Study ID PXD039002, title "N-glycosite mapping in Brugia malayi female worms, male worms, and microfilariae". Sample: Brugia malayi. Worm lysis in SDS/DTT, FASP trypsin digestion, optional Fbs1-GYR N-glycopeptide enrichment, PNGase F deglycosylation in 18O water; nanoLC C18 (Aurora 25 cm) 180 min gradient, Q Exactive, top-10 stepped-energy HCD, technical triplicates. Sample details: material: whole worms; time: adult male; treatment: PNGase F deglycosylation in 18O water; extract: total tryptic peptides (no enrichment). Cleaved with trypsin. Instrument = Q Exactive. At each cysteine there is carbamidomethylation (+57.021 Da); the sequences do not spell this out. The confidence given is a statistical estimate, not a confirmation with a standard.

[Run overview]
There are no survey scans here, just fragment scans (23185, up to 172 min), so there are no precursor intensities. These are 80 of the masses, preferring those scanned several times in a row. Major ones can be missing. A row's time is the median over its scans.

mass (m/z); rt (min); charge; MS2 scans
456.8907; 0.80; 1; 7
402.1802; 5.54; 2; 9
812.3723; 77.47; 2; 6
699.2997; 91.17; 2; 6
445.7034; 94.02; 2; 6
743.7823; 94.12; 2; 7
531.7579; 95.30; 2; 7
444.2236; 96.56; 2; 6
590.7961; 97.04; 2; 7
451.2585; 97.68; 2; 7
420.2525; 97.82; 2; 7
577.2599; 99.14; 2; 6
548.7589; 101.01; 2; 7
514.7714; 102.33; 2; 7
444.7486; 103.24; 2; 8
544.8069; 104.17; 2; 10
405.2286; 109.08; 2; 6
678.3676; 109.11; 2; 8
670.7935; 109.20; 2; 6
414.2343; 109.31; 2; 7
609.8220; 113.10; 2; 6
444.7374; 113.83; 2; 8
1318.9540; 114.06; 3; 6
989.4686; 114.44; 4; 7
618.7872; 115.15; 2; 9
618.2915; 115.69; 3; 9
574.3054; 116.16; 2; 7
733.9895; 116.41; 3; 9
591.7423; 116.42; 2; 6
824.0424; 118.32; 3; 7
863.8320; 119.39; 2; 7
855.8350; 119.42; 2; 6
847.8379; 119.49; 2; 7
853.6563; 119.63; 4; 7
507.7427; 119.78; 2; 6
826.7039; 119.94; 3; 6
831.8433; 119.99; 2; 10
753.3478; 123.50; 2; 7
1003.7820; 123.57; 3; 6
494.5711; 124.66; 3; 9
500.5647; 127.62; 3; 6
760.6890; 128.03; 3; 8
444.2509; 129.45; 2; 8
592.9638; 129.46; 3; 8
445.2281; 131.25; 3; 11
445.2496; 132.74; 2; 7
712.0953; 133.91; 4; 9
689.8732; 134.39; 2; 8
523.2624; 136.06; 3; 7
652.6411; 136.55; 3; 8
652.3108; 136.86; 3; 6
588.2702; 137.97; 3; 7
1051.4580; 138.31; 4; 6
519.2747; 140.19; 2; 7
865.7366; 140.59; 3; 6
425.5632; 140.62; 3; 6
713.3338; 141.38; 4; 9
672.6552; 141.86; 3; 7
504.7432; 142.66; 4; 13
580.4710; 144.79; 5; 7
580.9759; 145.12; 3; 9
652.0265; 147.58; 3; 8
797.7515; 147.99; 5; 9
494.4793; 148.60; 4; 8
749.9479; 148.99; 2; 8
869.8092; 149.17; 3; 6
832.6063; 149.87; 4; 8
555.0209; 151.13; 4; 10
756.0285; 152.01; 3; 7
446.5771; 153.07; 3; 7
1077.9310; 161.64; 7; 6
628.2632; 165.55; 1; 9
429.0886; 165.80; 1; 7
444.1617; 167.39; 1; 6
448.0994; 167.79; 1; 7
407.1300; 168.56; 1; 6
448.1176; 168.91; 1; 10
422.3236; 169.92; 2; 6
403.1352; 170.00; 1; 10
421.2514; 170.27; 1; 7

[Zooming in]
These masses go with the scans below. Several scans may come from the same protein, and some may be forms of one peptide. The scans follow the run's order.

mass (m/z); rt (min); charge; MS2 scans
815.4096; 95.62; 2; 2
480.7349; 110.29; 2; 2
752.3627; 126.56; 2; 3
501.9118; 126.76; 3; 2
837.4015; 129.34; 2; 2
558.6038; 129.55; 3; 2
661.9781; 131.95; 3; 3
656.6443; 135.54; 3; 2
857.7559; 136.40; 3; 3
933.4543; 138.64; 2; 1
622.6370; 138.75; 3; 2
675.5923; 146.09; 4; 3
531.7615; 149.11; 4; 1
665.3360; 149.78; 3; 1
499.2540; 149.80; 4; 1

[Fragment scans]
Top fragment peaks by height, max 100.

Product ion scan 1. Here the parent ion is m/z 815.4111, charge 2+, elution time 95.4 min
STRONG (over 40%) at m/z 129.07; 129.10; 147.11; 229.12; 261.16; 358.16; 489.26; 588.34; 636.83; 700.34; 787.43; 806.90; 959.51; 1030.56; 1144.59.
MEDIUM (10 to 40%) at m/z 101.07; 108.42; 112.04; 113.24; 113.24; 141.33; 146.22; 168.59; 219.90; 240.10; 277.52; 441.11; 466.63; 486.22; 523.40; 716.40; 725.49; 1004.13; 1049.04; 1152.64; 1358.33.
Peak labels:
147.11  y1
261.16  y2
489.26  y4
588.34  y5
716.40  y6
787.43  y7
959.51  y9
1030.56  y10
1144.59  y12
636.83  y13(2+)
229.12  b2
358.16  b3
486.22  b4
129.10  y1-18
806.90  p-17(2+)
129.07  internal GA
101.07  immonium Q
Match: LDEQGGATAAQVEVNK
ID confidence: 99%
Next best: none close

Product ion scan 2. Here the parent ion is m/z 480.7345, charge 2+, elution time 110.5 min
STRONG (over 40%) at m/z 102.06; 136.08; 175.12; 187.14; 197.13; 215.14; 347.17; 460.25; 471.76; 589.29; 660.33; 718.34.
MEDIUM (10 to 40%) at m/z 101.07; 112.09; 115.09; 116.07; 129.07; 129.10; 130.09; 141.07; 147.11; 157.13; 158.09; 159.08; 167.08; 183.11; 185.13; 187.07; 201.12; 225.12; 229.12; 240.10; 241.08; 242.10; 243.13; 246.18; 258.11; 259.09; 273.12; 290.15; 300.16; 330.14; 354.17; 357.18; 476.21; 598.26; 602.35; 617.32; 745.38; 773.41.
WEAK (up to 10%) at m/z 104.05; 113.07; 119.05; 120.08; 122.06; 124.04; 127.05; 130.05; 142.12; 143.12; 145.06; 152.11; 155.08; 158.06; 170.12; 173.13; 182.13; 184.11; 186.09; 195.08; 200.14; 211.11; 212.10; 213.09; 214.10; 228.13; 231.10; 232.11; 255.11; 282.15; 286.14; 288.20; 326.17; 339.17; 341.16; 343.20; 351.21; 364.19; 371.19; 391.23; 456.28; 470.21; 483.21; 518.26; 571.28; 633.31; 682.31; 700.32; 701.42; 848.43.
Peak labels:
175.12  y1
290.15  y2
347.17  y3
460.25  y4
589.29  y5
718.34  y6
243.13  b2
158.09  y1-17
273.12  y2-17
330.14  y3-17
571.28  y5-18
700.32  y6-18
225.12  b2-18
354.17  b3-18
483.21  b4-18
102.06  a1
215.14  a2
286.14  internal LGD
112.09  immonium R-17
Match: ELEELGDR
ID confidence: 99%
Next best: none close
Another precursor seems to contribute: GEIALEGDR/2 at m/z 480.24, with b2 187.07, b3 300.16, b4 371.19, y4 476.21, y6 660.33, y7 773.41

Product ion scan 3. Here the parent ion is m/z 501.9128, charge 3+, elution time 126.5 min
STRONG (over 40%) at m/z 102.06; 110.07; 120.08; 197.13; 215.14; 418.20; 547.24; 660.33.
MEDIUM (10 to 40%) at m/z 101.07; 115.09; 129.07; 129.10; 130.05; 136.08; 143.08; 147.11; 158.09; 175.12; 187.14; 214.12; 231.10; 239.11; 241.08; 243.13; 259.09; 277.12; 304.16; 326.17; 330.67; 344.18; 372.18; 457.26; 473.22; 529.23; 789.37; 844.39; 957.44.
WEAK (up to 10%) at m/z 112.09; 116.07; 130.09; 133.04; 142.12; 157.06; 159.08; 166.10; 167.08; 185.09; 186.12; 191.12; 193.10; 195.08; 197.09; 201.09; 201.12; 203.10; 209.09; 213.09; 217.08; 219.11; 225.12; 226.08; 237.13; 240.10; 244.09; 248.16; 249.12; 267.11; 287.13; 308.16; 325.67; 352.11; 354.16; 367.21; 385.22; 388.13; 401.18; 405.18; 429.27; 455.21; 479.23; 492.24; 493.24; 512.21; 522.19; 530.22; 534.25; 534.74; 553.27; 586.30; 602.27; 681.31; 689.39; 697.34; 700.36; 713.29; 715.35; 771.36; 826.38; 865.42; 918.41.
Peak labels:
175.12  y1
304.16  y2
418.20  y3
547.24  y4
660.33  y5
330.67  y5(2+)
789.37  y6
918.41  y7
215.14  b2
344.18  b3
457.26  b4
586.30  b5
715.35  b6
844.39  b7
158.09  y1-17
287.13  y2-17
401.18  y3-17
529.23  y4-18
530.22  y4-17
771.36  y6-18
197.13  b2-18
326.17  b3-18
697.34  b6-18
826.38  b7-18
187.14  a2
429.27  a4
354.16  internal ELE-18
372.18  internal ELE
388.13  internal EEE
473.22  internal TELE
102.06  immonium E
112.09  immonium R-17
Match: ITELEEELENER
ID confidence: 99%
Next best: none close

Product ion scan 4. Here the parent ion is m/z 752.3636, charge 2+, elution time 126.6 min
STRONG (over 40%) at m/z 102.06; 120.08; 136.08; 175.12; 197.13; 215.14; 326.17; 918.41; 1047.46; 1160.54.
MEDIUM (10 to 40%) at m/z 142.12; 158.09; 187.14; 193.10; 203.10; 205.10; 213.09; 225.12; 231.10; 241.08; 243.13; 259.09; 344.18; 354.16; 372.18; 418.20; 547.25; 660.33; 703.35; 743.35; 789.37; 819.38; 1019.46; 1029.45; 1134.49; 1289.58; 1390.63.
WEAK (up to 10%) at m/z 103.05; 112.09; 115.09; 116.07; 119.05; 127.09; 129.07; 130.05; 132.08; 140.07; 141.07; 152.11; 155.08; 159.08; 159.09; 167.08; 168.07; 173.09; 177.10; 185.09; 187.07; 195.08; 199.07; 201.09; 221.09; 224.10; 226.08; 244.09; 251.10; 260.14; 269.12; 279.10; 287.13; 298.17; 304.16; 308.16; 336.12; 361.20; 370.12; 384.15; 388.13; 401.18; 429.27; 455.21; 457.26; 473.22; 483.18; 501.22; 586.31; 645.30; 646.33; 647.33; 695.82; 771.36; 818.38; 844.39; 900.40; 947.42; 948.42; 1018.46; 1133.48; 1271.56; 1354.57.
The same neutral mass as scan 3, in a different charge state and at about the same time. Shared peaks include scan 3's b7, y1, y2, y3, y4, y5, y6 and y7.
Peak labels:
175.12  y1
304.16  y2
418.20  y3
547.25  y4
660.33  y5
789.37  y6
918.41  y7
1047.46  y8
1160.54  y9
1289.58  y10
645.30  y10(2+)
1390.63  y11
695.82  y11(2+)
215.14  b2
344.18  b3
457.26  b4
586.31  b5
844.39  b7
158.09  y1-17
287.13  y2-17
401.18  y3-17
771.36  y6-18
900.40  y7-18
1029.45  y8-18
197.13  b2-18
326.17  b3-18
187.14  a2
429.27  a4
743.35  p-18(2+)
203.10  internal TE-28
213.09  internal TE-18
225.12  internal EL-18
226.08  internal EN-18
231.10  internal TE
241.08  internal EE-18
243.13  internal EL
244.09  internal EN
259.09  internal EE
354.16  internal ELE-18
370.12  internal EEE-18
372.18  internal ELE
388.13  internal EEE
473.22  internal TELE
501.22  internal ELEE
102.06  immonium E
112.09  immonium R-17
Match: ITELEEELENER
ID confidence: 99%
Next best: none close
Another precursor seems to contribute: FGYDAEDGPSTWR/2 at m/z 750.82, with b2 205.10, y2 361.20, b4 483.18, y5 646.33, y6 703.35, y7 818.38, y8 947.42, y9 1018.46, y10 1133.48

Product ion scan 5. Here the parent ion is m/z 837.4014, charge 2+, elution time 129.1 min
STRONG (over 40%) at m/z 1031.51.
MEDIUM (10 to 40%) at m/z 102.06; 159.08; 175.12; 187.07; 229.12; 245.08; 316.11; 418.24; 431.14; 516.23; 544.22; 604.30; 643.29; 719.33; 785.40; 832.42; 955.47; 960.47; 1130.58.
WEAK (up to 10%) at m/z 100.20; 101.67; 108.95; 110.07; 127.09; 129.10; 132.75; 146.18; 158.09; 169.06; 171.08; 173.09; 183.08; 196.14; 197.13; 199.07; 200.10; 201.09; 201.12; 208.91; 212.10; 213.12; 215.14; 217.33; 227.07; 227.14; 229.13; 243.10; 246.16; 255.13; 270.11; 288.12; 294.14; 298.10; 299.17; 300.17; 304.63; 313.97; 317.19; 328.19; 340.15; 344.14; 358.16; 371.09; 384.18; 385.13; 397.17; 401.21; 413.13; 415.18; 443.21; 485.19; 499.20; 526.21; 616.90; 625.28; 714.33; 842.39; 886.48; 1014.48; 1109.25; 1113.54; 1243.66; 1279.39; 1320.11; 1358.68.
Peak labels:
175.12  y1
246.16  y2
317.19  y3
418.24  y4
604.30  y6
719.33  y7
832.42  y8
960.47  y9
1031.51  y10
1130.58  y11
1243.66  y12
1358.68  y13
187.07  b2
316.11  b3
431.14  b4
544.22  b5
643.29  b6
714.33  b7
842.39  b8
955.47  b9
158.09  y1-17
229.13  y2-17
300.17  y3-17
401.21  y4-17
1014.48  y10-17
1113.54  y11-17
169.06  b2-18
298.10  b3-18
413.13  b4-18
526.21  b5-18
625.28  b6-18
159.08  a2
288.12  a3
516.23  a5
173.09  internal TA
183.08  internal AE-18
200.10  internal AQ
201.09  internal AE
201.12  internal DL-28
227.07  internal ED-18
229.12  internal DL
245.08  internal ED
299.17  internal VAQ
328.19  internal DLV
340.15  internal EDL-18
358.16  internal EDL
415.18  internal IDGE
102.06  immonium E
Match: DAEDLVAQIDGETAAR
ID confidence: 99%
Next best: none close

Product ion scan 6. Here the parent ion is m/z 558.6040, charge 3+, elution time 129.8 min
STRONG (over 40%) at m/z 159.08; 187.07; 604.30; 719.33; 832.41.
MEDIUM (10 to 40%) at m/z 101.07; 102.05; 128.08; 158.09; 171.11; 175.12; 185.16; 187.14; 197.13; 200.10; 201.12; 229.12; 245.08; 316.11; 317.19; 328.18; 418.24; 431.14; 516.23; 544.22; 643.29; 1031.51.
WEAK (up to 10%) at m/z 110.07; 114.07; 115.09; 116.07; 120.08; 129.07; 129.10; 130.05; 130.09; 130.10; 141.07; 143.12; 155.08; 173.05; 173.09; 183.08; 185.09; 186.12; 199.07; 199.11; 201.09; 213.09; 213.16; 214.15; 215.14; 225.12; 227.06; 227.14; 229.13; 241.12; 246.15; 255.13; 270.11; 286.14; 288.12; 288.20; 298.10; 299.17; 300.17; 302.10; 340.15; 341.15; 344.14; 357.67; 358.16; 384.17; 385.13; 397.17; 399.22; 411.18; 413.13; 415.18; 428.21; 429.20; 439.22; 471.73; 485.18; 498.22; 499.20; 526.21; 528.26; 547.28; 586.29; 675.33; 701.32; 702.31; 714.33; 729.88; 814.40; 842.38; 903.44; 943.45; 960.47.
The same neutral mass as scan 5, at another charge. Recurring here: that scan's y2, y3, y4, y6, y7, y8, y9 and y10.
Peak labels:
175.12  y1
246.15  y2
317.19  y3
418.24  y4
547.28  y5
604.30  y6
719.33  y7
832.41  y8
960.47  y9
1031.51  y10
187.07  b2
316.11  b3
431.14  b4
544.22  b5
643.29  b6
714.33  b7
842.38  b8
158.09  y1-17
229.13  y2-17
300.17  y3-17
586.29  y6-18
701.32  y7-18
814.40  y8-18
943.45  y9-17
471.73  y9-18(2+)
298.10  b3-18
413.13  b4-18
526.21  b5-18
159.08  a2
288.12  a3
516.23  a5
143.12  internal VA-28
155.08  internal TA-18
171.11  internal VA
173.05  internal DG
173.09  internal TA
183.08  internal AE-18
185.16  internal LV-28
200.10  internal AQ
201.09  internal AE
201.12  internal DL-28
213.16  internal LV
227.06  internal ED-18
229.12  internal DL
245.08  internal ED
286.14  internal IDG
299.17  internal VAQ
302.10  internal DGE
328.18  internal DLV
340.15  internal EDL-18
358.16  internal EDL
399.22  internal DLVA
415.18  internal IDGE
428.21  internal AQID
429.20  internal AEDL
101.07  immonium Q
102.05  immonium E
Match: DAEDLVAQIDGETAAR
ID confidence: 99%
Next best: none close

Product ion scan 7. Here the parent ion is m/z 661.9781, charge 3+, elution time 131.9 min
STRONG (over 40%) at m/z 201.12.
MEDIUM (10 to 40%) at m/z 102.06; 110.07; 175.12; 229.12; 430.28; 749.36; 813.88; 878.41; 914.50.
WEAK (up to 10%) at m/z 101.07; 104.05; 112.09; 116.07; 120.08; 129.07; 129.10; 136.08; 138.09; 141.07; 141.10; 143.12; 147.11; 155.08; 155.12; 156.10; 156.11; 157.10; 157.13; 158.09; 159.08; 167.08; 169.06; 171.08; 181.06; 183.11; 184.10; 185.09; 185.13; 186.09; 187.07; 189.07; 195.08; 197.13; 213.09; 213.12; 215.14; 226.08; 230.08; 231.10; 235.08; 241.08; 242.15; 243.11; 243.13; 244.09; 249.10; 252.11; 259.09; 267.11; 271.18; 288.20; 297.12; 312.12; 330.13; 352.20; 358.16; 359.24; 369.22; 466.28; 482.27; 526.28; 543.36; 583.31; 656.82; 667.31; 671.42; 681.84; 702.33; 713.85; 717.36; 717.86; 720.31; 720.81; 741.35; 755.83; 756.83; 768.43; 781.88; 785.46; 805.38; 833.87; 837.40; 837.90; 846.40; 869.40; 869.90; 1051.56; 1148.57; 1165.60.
Peak labels:
175.12  y1
288.20  y2
359.24  y3
430.28  y4
543.36  y5
671.42  y6
785.46  y7
914.50  y8
1051.56  y9
526.28  y9(2+)
1165.60  y10
583.31  y10(2+)
656.82  y11(2+)
713.85  y12(2+)
749.36  y13(2+)
813.88  y14(2+)
878.41  y15(2+)
229.12  b2
358.16  b3
158.09  y1-17
271.18  y2-17
768.43  y7-17
1148.57  y10-17
681.84  y12-64(2+)
717.36  y13-64(2+)
781.88  y14-64(2+)
846.40  y15-64(2+)
869.40  y15-18(2+)
869.90  y15-17(2+)
201.12  a2
157.13  internal LA-28
185.13  internal LA
186.09  internal AN
215.14  internal LE-28
226.08  internal EN-18
231.10  internal EE-28
241.08  internal EE-18
242.15  internal QL
243.11  internal NQ
243.13  internal LE
244.09  internal EN
249.10  internal HE-18
252.11  internal NH
259.09  internal EE
267.11  internal HE
312.12  internal EEA-18
330.13  internal EEA
101.07  immonium Q
102.06  immonium E
104.05  immonium M
110.07  immonium H
112.09  immonium R-17
717.86  y13-64(2+) iso1
Match: DLEEANM(ox)NHENQLAAIR
ID confidence: 99%
Next best: none close

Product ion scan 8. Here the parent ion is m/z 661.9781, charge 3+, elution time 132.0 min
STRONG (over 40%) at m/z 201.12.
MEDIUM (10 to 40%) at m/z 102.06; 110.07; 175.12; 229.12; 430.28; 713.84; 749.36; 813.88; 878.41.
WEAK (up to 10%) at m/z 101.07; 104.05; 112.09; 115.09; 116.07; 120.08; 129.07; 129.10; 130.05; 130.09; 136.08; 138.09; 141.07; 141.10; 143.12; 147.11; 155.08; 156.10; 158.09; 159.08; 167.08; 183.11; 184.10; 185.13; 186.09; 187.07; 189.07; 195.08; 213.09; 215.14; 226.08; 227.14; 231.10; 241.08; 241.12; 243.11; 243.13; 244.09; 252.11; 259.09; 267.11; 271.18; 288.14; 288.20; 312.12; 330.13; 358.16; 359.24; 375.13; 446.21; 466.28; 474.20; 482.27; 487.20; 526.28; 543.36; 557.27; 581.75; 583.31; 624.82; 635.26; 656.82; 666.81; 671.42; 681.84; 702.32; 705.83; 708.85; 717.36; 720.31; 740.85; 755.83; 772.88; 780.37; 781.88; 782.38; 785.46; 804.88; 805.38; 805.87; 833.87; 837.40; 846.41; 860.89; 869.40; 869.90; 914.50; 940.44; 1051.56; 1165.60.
Same precursor as scan 7 and at about the same time. Shared peaks include scan 7's y9(2+), y10, y10(2+), y11(2+), y12(2+), y13(2+), y14(2+) and y15(2+).
Peak labels:
175.12  y1
288.20  y2
359.24  y3
430.28  y4
543.36  y5
671.42  y6
785.46  y7
914.50  y8
1051.56  y9
526.28  y9(2+)
1165.60  y10
583.31  y10(2+)
656.82  y11(2+)
713.84  y12(2+)
749.36  y13(2+)
813.88  y14(2+)
878.41  y15(2+)
229.12  b2
358.16  b3
487.20  b4
158.09  y1-17
271.18  y2-17
624.82  y11-64(2+)
681.84  y12-64(2+)
717.36  y13-64(2+)
740.85  y13-17(2+)
781.88  y14-64(2+)
804.88  y14-18(2+)
805.38  y14-17(2+)
846.41  y15-64(2+)
869.40  y15-18(2+)
869.90  y15-17(2+)
201.12  a2
185.13  internal LA
186.09  internal AN
215.14  internal LE-28
226.08  internal EN-18
231.10  internal EE-28
241.08  internal EE-18
243.11  internal NQ
243.13  internal LE
244.09  internal EN
252.11  internal NH
259.09  internal EE
267.11  internal HE
312.12  internal EEA-18
330.13  internal EEA
101.07  immonium Q
102.06  immonium E
104.05  immonium M
110.07  immonium H
112.09  immonium R-17
782.38  y14-64(2+) iso1
Match: DLEEANM(ox)NHENQLAAIR
ID confidence: 99%
Next best: none close

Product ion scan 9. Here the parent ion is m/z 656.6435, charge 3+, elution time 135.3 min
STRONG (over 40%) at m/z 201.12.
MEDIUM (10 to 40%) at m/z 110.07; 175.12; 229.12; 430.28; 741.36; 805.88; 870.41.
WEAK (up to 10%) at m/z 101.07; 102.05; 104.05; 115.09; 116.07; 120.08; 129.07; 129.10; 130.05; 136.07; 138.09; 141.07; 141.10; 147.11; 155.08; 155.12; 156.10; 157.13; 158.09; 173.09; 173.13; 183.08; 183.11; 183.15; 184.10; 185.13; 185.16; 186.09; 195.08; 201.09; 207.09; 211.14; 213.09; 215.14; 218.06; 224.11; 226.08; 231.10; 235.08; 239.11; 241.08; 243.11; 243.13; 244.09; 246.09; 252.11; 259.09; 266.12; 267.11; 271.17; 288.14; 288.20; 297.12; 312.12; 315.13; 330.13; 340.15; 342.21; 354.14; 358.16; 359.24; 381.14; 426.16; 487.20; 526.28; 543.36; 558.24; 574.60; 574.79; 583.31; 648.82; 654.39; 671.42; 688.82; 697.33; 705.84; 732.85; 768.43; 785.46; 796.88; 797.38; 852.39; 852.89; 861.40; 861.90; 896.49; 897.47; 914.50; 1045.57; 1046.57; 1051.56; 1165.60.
Relative to scan 7, this peptide measures about 16.00 Da lighter. Shared peaks include scan 7's y5, y6, y7, y8, y9, y9(2+), y10 and y10(2+). Shifted by that mass, divided by the ion's charge: that scan's y11(2+) to 648.82, y12(2+) to 705.84, y13(2+) to 741.36, y14(2+) to 805.88, y15(2+) to 870.41.
Peak labels:
175.12  y1
288.20  y2
359.24  y3
430.28  y4
543.36  y5
671.42  y6
785.46  y7
914.50  y8
1051.56  y9
526.28  y9(2+)
1165.60  y10
583.31  y10(2+)
648.82  y11(2+)
705.84  y12(2+)
741.36  y13(2+)
805.88  y14(2+)
870.41  y15(2+)
229.12  b2
358.16  b3
487.20  b4
558.24  b5
158.09  y1-17
271.17  y2-17
342.21  y3-17
654.39  y6-17
768.43  y7-17
896.49  y8-18
897.47  y8-17
574.79  y10-17(2+)
697.33  y12-17(2+)
732.85  y13-17(2+)
796.88  y14-18(2+)
797.38  y14-17(2+)
861.40  y15-18(2+)
861.90  y15-17(2+)
340.15  b3-18
201.12  a2
157.13  internal LA-28
173.09  internal EA-28
183.08  internal EA-18
185.13  internal LA
186.09  internal AN
201.09  internal EA
215.14  internal LE-28
224.11  internal NH-28
226.08  internal EN-18
231.10  internal EE-28
239.11  internal HE-28
241.08  internal EE-18
243.11  internal NQ
243.13  internal LE
244.09  internal EN
246.09  internal NM
252.11  internal NH
259.09  internal EE
267.11  internal HE
297.12  internal EAN-18
312.12  internal EEA-18
315.13  internal EAN
330.13  internal EEA
101.07  immonium Q
102.05  immonium E
104.05  immonium M
110.07  immonium H
Match: DLEEANMNHENQLAAIR
ID confidence: 99%
Next best: none close

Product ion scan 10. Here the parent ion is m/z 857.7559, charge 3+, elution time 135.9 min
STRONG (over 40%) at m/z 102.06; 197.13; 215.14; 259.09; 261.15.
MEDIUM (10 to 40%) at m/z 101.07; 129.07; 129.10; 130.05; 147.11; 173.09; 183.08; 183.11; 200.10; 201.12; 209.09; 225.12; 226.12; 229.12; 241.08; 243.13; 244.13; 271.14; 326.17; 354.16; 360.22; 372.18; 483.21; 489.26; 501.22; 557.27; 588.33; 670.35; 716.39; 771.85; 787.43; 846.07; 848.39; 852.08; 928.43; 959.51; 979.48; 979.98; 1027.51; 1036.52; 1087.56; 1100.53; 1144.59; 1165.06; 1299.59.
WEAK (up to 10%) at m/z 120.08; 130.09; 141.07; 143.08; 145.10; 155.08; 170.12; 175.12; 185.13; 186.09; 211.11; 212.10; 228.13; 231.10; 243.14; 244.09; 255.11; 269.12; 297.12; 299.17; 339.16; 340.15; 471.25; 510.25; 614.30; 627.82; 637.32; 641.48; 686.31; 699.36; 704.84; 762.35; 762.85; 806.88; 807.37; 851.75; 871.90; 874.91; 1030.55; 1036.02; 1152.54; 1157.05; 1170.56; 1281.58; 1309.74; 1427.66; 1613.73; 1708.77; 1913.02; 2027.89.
Compared with scan 1, the neutral mass is about 941.44 Da heavier. The peaks in common include that scan's y2, y4, y5, y6, y7, y9, y10 and y12. Shifted by that mass: that scan's b2 to 1170.56 (b10 here), b3 to 1299.59 (b11 here), b4 to 1427.66 (b12 here).
Peak labels:
147.11  y1
261.15  y2
360.22  y3
489.26  y4
588.33  y5
716.39  y6
787.43  y7
959.51  y9
1030.55  y10
1087.56  y11
1144.59  y12
979.48  y19(2+)
1036.02  y20(2+)
1100.53  y21(2+)
1165.06  y22(2+)
243.13  b2
372.18  b3
501.22  b4
614.30  b5
1170.56  b10
1299.59  b11
1427.66  b12
806.88  b15(2+)
928.43  b18(2+)
129.10  y1-18
130.09  y1-17
243.14  y2-18
244.13  y2-17
471.25  y4-18
699.36  y6-17
627.82  y13-18(2+)
1027.51  y20-17(2+)
225.12  b2-18
354.16  b3-18
483.21  b4-18
1152.54  b10-18
1281.58  b11-18
762.35  b14-18(2+)
762.85  b14-17(2+)
848.39  b16-18(2+)
102.06  a1
215.14  a2
851.75  p-18(3+)
852.08  p-17(3+)
129.07  internal GA
143.08  internal AA
145.10  internal AT-28
155.08  internal AT-18
173.09  internal AT
186.09  internal QG
200.10  internal AQ
201.12  internal LD-28
228.13  internal QV
229.12  internal LD
231.10  internal EE-28
241.08  internal EE-18
259.09  internal EE
271.14  internal AAQ
299.17  internal AQV
101.07  immonium Q
807.37  b15(2+) iso1
979.98  y19(2+) iso1
1036.52  y20(2+) iso1
Match: ELEELGDRLDEQGGATAAQVEVNK
ID confidence: 99%
Next best: none close

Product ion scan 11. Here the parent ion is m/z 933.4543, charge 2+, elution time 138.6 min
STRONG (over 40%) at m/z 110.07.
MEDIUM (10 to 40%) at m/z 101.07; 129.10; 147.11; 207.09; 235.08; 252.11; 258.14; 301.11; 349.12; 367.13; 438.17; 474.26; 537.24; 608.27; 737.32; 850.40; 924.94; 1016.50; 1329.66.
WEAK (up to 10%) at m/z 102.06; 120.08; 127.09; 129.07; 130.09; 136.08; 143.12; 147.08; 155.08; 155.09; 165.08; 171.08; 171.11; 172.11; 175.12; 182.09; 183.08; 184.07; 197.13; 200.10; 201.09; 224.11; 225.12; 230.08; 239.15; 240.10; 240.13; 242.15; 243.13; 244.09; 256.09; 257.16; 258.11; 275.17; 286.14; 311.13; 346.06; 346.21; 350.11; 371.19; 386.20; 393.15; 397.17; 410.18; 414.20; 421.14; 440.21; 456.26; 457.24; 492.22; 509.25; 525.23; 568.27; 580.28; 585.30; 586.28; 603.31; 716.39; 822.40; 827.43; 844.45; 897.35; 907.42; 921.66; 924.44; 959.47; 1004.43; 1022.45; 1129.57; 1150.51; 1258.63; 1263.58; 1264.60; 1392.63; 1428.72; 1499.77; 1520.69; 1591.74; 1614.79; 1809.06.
Peak labels:
147.11  y1
275.17  y2
346.21  y3
474.26  y4
603.31  y5
716.39  y6
844.45  y7
959.47  y8
1016.50  y9
1129.57  y10
1258.63  y11
1329.66  y12
1428.72  y13
1499.77  y14
1614.79  y15
252.11  b2
367.13  b3
438.17  b4
537.24  b5
608.27  b6
737.32  b7
850.40  b8
907.42  b9
1022.45  b10
1150.51  b11
1263.58  b12
1392.63  b13
1520.69  b14
1591.74  b15
129.10  y1-18
130.09  y1-17
257.16  y2-18
258.14  y2-17
456.26  y4-18
457.24  y4-17
585.30  y5-18
586.28  y5-17
827.43  y7-17
235.08  b2-17
349.12  b3-18
350.11  b3-17
421.14  b4-17
1004.43  b10-18
224.11  a2
410.18  a4
509.25  a5
580.28  a6
822.40  a8
924.44  p-18(2+)
924.94  p-17(2+)
143.12  internal AV-28
171.11  internal AV
172.11  internal QA-28
183.08  internal AE-18
200.10  internal QA
201.09  internal AE
225.12  internal EL-18
230.08  internal ND
240.10  internal EQ-18
242.15  internal QI
243.13  internal EL
244.09  internal DQ
258.11  internal EQ
286.14  internal DAV
301.11  internal NDA
371.19  internal QIE
414.20  internal LGDQ
101.07  immonium Q
102.06  immonium E
110.07  immonium H
1264.60  b12 iso1
Match: HNDAVAELGDQIEQAQK
ID confidence: 99%
Next best: none close

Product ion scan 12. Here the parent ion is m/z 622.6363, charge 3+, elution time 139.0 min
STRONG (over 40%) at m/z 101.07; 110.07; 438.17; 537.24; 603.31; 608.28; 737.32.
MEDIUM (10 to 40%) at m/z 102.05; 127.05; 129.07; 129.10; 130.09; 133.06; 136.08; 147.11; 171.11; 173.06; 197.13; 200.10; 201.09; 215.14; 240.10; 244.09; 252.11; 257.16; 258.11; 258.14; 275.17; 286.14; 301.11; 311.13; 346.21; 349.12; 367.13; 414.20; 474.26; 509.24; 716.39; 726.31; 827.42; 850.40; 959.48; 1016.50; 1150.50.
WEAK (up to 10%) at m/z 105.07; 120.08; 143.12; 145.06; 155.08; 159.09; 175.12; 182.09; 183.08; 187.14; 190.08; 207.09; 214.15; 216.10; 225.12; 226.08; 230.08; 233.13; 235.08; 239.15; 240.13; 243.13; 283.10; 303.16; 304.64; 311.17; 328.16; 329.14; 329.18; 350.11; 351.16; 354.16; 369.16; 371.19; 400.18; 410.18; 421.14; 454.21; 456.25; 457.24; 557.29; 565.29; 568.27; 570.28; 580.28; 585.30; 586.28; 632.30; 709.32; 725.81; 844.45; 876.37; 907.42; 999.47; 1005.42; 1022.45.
Same neutral mass as scan 11, in a different charge state and at about the same time. Recurring here: scan 11's y2, y3, y4, y5, y6, y7, y8 and y9.
Peak labels:
147.11  y1
275.17  y2
346.21  y3
474.26  y4
603.31  y5
716.39  y6
844.45  y7
959.48  y8
1016.50  y9
565.29  y10(2+)
252.11  b2
367.13  b3
438.17  b4
537.24  b5
608.28  b6
304.64  b6(2+)
737.32  b7
369.16  b7(2+)
850.40  b8
907.42  b9
454.21  b9(2+)
1022.45  b10
1150.50  b11
632.30  b12(2+)
129.10  y1-18
130.09  y1-17
257.16  y2-18
258.14  y2-17
329.18  y3-17
456.25  y4-18
457.24  y4-17
585.30  y5-18
586.28  y5-17
827.42  y7-17
999.47  y9-17
235.08  b2-17
349.12  b3-18
350.11  b3-17
421.14  b4-17
1005.42  b10-17
410.18  a4
509.24  a5
580.28  a6
709.32  a7
143.12  internal AV-28
145.06  internal GD-28
171.11  internal AV
173.06  internal GD
183.08  internal AE-18
200.10  internal QA
201.09  internal AE
215.14  internal EL-28
216.10  internal DQ-28
225.12  internal EL-18
230.08  internal ND
240.10  internal EQ-18
243.13  internal EL
244.09  internal DQ
258.11  internal EQ
286.14  internal DAV
301.11  internal NDA
311.13  internal EQA-18
328.16  internal QAQ
329.14  internal EQA
371.19  internal QIE
400.18  internal NDAV
414.20  internal LGDQ
101.07  immonium Q
102.05  immonium E
110.07  immonium H
Match: HNDAVAELGDQIEQAQK
ID confidence: 99%
Next best: none close

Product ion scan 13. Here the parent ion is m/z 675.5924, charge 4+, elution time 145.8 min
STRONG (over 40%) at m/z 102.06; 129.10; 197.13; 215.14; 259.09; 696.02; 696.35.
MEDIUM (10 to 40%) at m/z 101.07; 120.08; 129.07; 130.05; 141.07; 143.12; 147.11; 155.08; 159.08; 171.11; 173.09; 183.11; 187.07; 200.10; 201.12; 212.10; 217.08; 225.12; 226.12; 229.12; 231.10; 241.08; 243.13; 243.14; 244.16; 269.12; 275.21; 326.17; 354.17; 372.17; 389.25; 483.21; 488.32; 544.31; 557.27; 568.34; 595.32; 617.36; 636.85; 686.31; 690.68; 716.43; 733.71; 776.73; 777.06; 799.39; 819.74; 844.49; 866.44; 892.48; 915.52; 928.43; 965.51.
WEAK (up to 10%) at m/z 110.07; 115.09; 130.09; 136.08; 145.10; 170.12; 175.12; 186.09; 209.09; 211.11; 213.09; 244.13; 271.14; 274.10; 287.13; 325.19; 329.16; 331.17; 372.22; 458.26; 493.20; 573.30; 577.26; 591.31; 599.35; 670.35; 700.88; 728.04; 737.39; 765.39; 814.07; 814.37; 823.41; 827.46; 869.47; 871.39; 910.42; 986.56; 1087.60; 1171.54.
Compared with scan 10, the neutral mass is about 128.09 Da heavier. The peaks in common include that scan's b2, b3, b18(2+) and y1. Moved by the same mass: scan 10's y2 to 389.25 (y3 here), y3 to 488.32 (y4 here), y4 to 617.36 (y5 here), y5 to 716.43 (y6 here), y6 to 844.49 (y7 here).
Peak labels:
147.11  y1
275.21  y2
389.25  y3
488.32  y4
617.36  y5
716.43  y6
844.49  y7
915.52  y8
458.26  y8(2+)
986.56  y9
1087.60  y10
544.31  y10(2+)
636.85  y13(2+)
700.88  y14(2+)
765.39  y15(2+)
696.02  y20(3+)
733.71  y21(3+)
776.73  y22(3+)
819.74  y23(3+)
243.13  b2
372.17  b3
928.43  b18(2+)
129.10  y1-18
130.09  y1-17
372.22  y3-17
599.35  y5-18
827.46  y7-17
225.12  b2-18
354.17  b3-18
483.21  b4-18
102.06  a1
215.14  a2
129.07  internal GA
143.12  internal LG-28
145.10  internal AT-28
155.08  internal AT-18
171.11  internal LG
173.09  internal AT
186.09  internal QG
200.10  internal AQ
201.12  internal LD-28
226.12  internal ATA-18
229.12  internal LD
231.10  internal EE-28
241.08  internal EE-18
243.14  internal NK
244.13  internal ATA
259.09  internal EE
271.14  internal AAQ
287.13  internal GGAT
329.16  internal GDR
101.07  immonium Q
696.35  y20(3+) iso1
777.06  y22(3+) iso1
Match: ELEELGDRLDEQGGATAAQVEVNKK
ID confidence: 99%
Next best: none close
Another precursor seems to contribute: SEGIVEFIASGSR/2 at m/z 676.35, with y1 175.12, b2 217.08, b3 274.10, y7 737.39, y8 866.44, y9 965.51

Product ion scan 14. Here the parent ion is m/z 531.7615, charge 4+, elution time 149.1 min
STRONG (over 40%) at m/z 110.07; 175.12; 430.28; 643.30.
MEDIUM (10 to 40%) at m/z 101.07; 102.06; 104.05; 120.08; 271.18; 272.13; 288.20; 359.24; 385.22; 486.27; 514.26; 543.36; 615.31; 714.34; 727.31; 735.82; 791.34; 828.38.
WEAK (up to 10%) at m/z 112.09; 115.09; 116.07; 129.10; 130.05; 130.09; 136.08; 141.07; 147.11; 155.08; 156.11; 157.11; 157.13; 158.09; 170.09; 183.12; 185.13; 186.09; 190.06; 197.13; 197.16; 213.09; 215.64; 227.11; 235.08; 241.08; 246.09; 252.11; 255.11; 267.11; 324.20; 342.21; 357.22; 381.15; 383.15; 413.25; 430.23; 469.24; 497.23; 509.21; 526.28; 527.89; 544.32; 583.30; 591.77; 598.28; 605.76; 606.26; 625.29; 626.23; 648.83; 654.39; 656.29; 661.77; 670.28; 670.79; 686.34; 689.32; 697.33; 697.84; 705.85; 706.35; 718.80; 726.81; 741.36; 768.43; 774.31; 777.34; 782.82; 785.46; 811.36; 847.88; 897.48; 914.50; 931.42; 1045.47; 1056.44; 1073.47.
Compared with scan 9, the neutral mass is about 156.11 Da heavier. The peaks in common include that scan's y5, y7, y8, y9(2+), y10(2+), y11(2+), y12(2+) and y13(2+). Shifted by that mass: that scan's b2 to 385.22 (b3 here), b3 to 514.26 (b4 here), b4 to 643.30 (b5 here), b5 to 714.34 (b6 here).
Peak labels:
175.12  y1
288.20  y2
359.24  y3
430.28  y4
215.64  y4(2+)
543.36  y5
785.46  y7
914.50  y8
526.28  y9(2+)
583.30  y10(2+)
648.83  y11(2+)
705.85  y12(2+)
741.36  y13(2+)
272.13  b2
385.22  b3
514.26  b4
643.30  b5
714.34  b6
828.38  b7
1073.47  b9
605.76  b10(2+)
670.28  b11(2+)
727.31  b12(2+)
791.34  b13(2+)
527.89  b13(3+)
847.88  b14(2+)
157.11  y1-18
158.09  y1-17
271.18  y2-17
342.21  y3-17
413.25  y4-17
654.39  y6-17
768.43  y7-17
897.48  y8-17
697.33  y12-17(2+)
255.11  b2-17
497.23  b4-17
625.29  b5-18
811.36  b7-17
1056.44  b9-17
661.77  b11-17(2+)
718.80  b12-17(2+)
782.82  b13-17(2+)
357.22  a3
486.27  a4
615.31  a5
686.34  a6
1045.47  a9
157.13  internal LA-28
185.13  internal LA
186.09  internal AN
246.09  internal NM
252.11  internal NH
267.11  internal HE
381.15  internal NHE
383.15  internal MNH
509.21  internal HENQ
101.07  immonium Q
102.06  immonium E
104.05  immonium M
110.07  immonium H
112.09  immonium R-17
606.26  b10(2+) iso1
670.79  b11(2+) iso1
697.84  y12-17(2+) iso1
706.35  y12(2+) iso1
Match: RDLEEANMNHENQLAAIR
ID confidence: 99%
Next best: none close

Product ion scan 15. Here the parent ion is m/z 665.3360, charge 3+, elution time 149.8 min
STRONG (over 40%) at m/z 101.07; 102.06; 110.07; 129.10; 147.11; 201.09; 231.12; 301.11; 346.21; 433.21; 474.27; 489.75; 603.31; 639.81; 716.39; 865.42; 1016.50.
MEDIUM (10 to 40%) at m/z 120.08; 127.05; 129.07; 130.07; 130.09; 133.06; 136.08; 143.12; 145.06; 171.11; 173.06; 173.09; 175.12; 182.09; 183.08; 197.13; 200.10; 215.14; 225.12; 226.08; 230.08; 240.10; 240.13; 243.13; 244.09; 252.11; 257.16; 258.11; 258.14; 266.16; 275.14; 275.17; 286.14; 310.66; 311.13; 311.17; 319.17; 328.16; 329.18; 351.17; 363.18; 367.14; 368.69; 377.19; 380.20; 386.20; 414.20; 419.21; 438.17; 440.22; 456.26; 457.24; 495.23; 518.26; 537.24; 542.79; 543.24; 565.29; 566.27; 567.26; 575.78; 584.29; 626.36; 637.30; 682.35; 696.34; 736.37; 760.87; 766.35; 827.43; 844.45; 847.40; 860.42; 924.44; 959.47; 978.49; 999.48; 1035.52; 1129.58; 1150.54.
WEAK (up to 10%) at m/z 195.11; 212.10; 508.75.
Relative to scan 11, the neutral mass is about 128.09 Da heavier. Shared peaks include that scan's y3, y4, y5, y6, y7, y8, y9 and y10. Moved by the same mass: scan 11's b2 to 380.20 (b3 here), b3 to 495.23 (b4 here), b4 to 566.27 (b5 here), b6 to 736.37 (b7 here), b7 to 865.42 (b8 here).
Peak labels:
147.11  y1
275.17  y2
346.21  y3
474.27  y4
603.31  y5
716.39  y6
844.45  y7
959.47  y8
1016.50  y9
508.75  y9(2+)
1129.58  y10
565.29  y10(2+)
266.16  b2
380.20  b3
495.23  b4
566.27  b5
736.37  b7
368.69  b7(2+)
865.42  b8
433.21  b8(2+)
978.49  b9
489.75  b9(2+)
1035.52  b10
518.26  b10(2+)
1150.54  b11
575.78  b11(2+)
639.81  b12(2+)
696.34  b13(2+)
760.87  b14(2+)
860.42  b16(2+)
924.44  b17(2+)
129.10  y1-18
130.09  y1-17
257.16  y2-18
258.14  y2-17
329.18  y3-17
456.26  y4-18
457.24  y4-17
827.43  y7-17
999.48  y9-17
363.18  b3-17
182.09  b3-17(2+)
847.40  b8-18
567.26  b11-17(2+)
143.12  internal AV-28
145.06  internal GD-28
171.11  internal AV
173.06  internal GD
173.09  internal AE-28
183.08  internal AE-18
200.10  internal QA
201.09  internal AE
215.14  internal EL-28
225.12  internal EL-18
230.08  internal ND
240.10  internal EQ-18
243.13  internal EL
244.09  internal DQ
252.11  internal HN
258.11  internal EQ
286.14  internal DAV
301.11  internal NDA
328.16  internal QAQ
367.14  internal HND
414.20  internal LGDQ
438.17  internal HNDA
101.07  immonium Q
102.06  immonium E
110.07  immonium H
Match: KHNDAVAELGDQIEQAQK
ID confidence: 99%
Next best: none close

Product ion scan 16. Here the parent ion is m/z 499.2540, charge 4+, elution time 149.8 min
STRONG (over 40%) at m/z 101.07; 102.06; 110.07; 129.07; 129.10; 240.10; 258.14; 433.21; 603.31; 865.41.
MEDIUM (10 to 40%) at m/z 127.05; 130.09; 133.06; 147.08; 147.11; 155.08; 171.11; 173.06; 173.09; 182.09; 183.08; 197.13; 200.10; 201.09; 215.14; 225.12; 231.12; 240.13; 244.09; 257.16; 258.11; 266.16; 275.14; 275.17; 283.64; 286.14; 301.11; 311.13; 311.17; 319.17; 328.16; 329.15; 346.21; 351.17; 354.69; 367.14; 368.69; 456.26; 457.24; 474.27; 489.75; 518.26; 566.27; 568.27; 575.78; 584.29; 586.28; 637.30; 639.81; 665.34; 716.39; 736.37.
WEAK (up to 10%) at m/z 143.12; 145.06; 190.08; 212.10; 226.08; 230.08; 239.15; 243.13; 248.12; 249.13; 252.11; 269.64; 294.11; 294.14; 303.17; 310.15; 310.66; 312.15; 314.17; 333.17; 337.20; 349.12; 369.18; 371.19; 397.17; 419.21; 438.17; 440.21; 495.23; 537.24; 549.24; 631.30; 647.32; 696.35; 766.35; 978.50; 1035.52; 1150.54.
Same neutral mass as scan 15, at another charge and at about the same time. Shared peaks include that scan's b12(2+), b13(2+), y1, y2, y3, y4, y5 and y6.
Peak labels:
147.11  y1
275.17  y2
346.21  y3
474.27  y4
603.31  y5
716.39  y6
266.16  b2
495.23  b4
248.12  b4(2+)
566.27  b5
283.64  b5(2+)
665.34  b6
333.17  b6(2+)
736.37  b7
368.69  b7(2+)
865.41  b8
433.21  b8(2+)
978.50  b9
489.75  b9(2+)
1035.52  b10
518.26  b10(2+)
1150.54  b11
575.78  b11(2+)
639.81  b12(2+)
696.35  b13(2+)
129.10  y1-18
130.09  y1-17
257.16  y2-18
258.14  y2-17
456.26  y4-18
457.24  y4-17
586.28  y5-17
249.13  b2-17
182.09  b3-17(2+)
549.24  b5-17
647.32  b6-18
631.30  b12-17(2+)
143.12  internal AV-28
145.06  internal GD-28
171.11  internal AV
173.06  internal GD
173.09  internal AE-28
183.08  internal AE-18
200.10  internal QA
201.09  internal AE
215.14  internal EL-28
225.12  internal EL-18
230.08  internal ND
240.10  internal EQ-18
243.13  internal EL
244.09  internal DQ
252.11  internal HN
258.11  internal EQ
286.14  internal DAV
301.11  internal NDA
311.13  internal EQA-18
314.17  internal AEL
328.16  internal QAQ
329.15  internal EQA
367.14  internal HND
371.19  internal QIE
438.17  internal HNDA
101.07  immonium Q
102.06  immonium E
110.07  immonium H
Match: KHNDAVAELGDQIEQAQK
ID confidence: 99%
Next best: none close

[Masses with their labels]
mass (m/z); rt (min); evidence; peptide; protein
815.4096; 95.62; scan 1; LDEQGGATAAQVEVNK; bma-unc-54.2
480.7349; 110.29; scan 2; ELEELGDR; bma-unc-54.2
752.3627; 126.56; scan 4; ITELEEELENER; bma-unc-54.2
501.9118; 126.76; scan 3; ITELEEELENER; bma-unc-54.2
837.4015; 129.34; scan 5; DAEDLVAQIDGETAAR; bma-unc-54.2
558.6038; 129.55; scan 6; DAEDLVAQIDGETAAR; bma-unc-54.2
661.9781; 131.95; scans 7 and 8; DLEEANM(ox)NHENQLAAIR; bma-unc-54.2
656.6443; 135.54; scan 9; DLEEANMNHENQLAAIR; bma-unc-54.2
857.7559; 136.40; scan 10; ELEELGDRLDEQGGATAAQVEVNK; bma-unc-54.2
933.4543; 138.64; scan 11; HNDAVAELGDQIEQAQK; bma-unc-54.2
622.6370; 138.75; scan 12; HNDAVAELGDQIEQAQK; bma-unc-54.2
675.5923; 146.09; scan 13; ELEELGDRLDEQGGATAAQVEVNKK; bma-unc-54.2
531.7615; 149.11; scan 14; RDLEEANMNHENQLAAIR; bma-unc-54.2
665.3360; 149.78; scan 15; KHNDAVAELGDQIEQAQK; bma-unc-54.2
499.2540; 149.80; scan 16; KHNDAVAELGDQIEQAQK; bma-unc-54.2

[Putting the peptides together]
- Scans 1, 2, 3, 4, 5, 6, 7, 8, 9, 10, 11, 12, 13, 14, 15 and 16: 10 peptides of BMA-UNC-54 (bma-unc-54.2, A0A0K0JD94). These scans cover residues 1122-1133, 1149-1173, 1183-1200, 1202-1219 and 1234-1249 of its 1957 residues.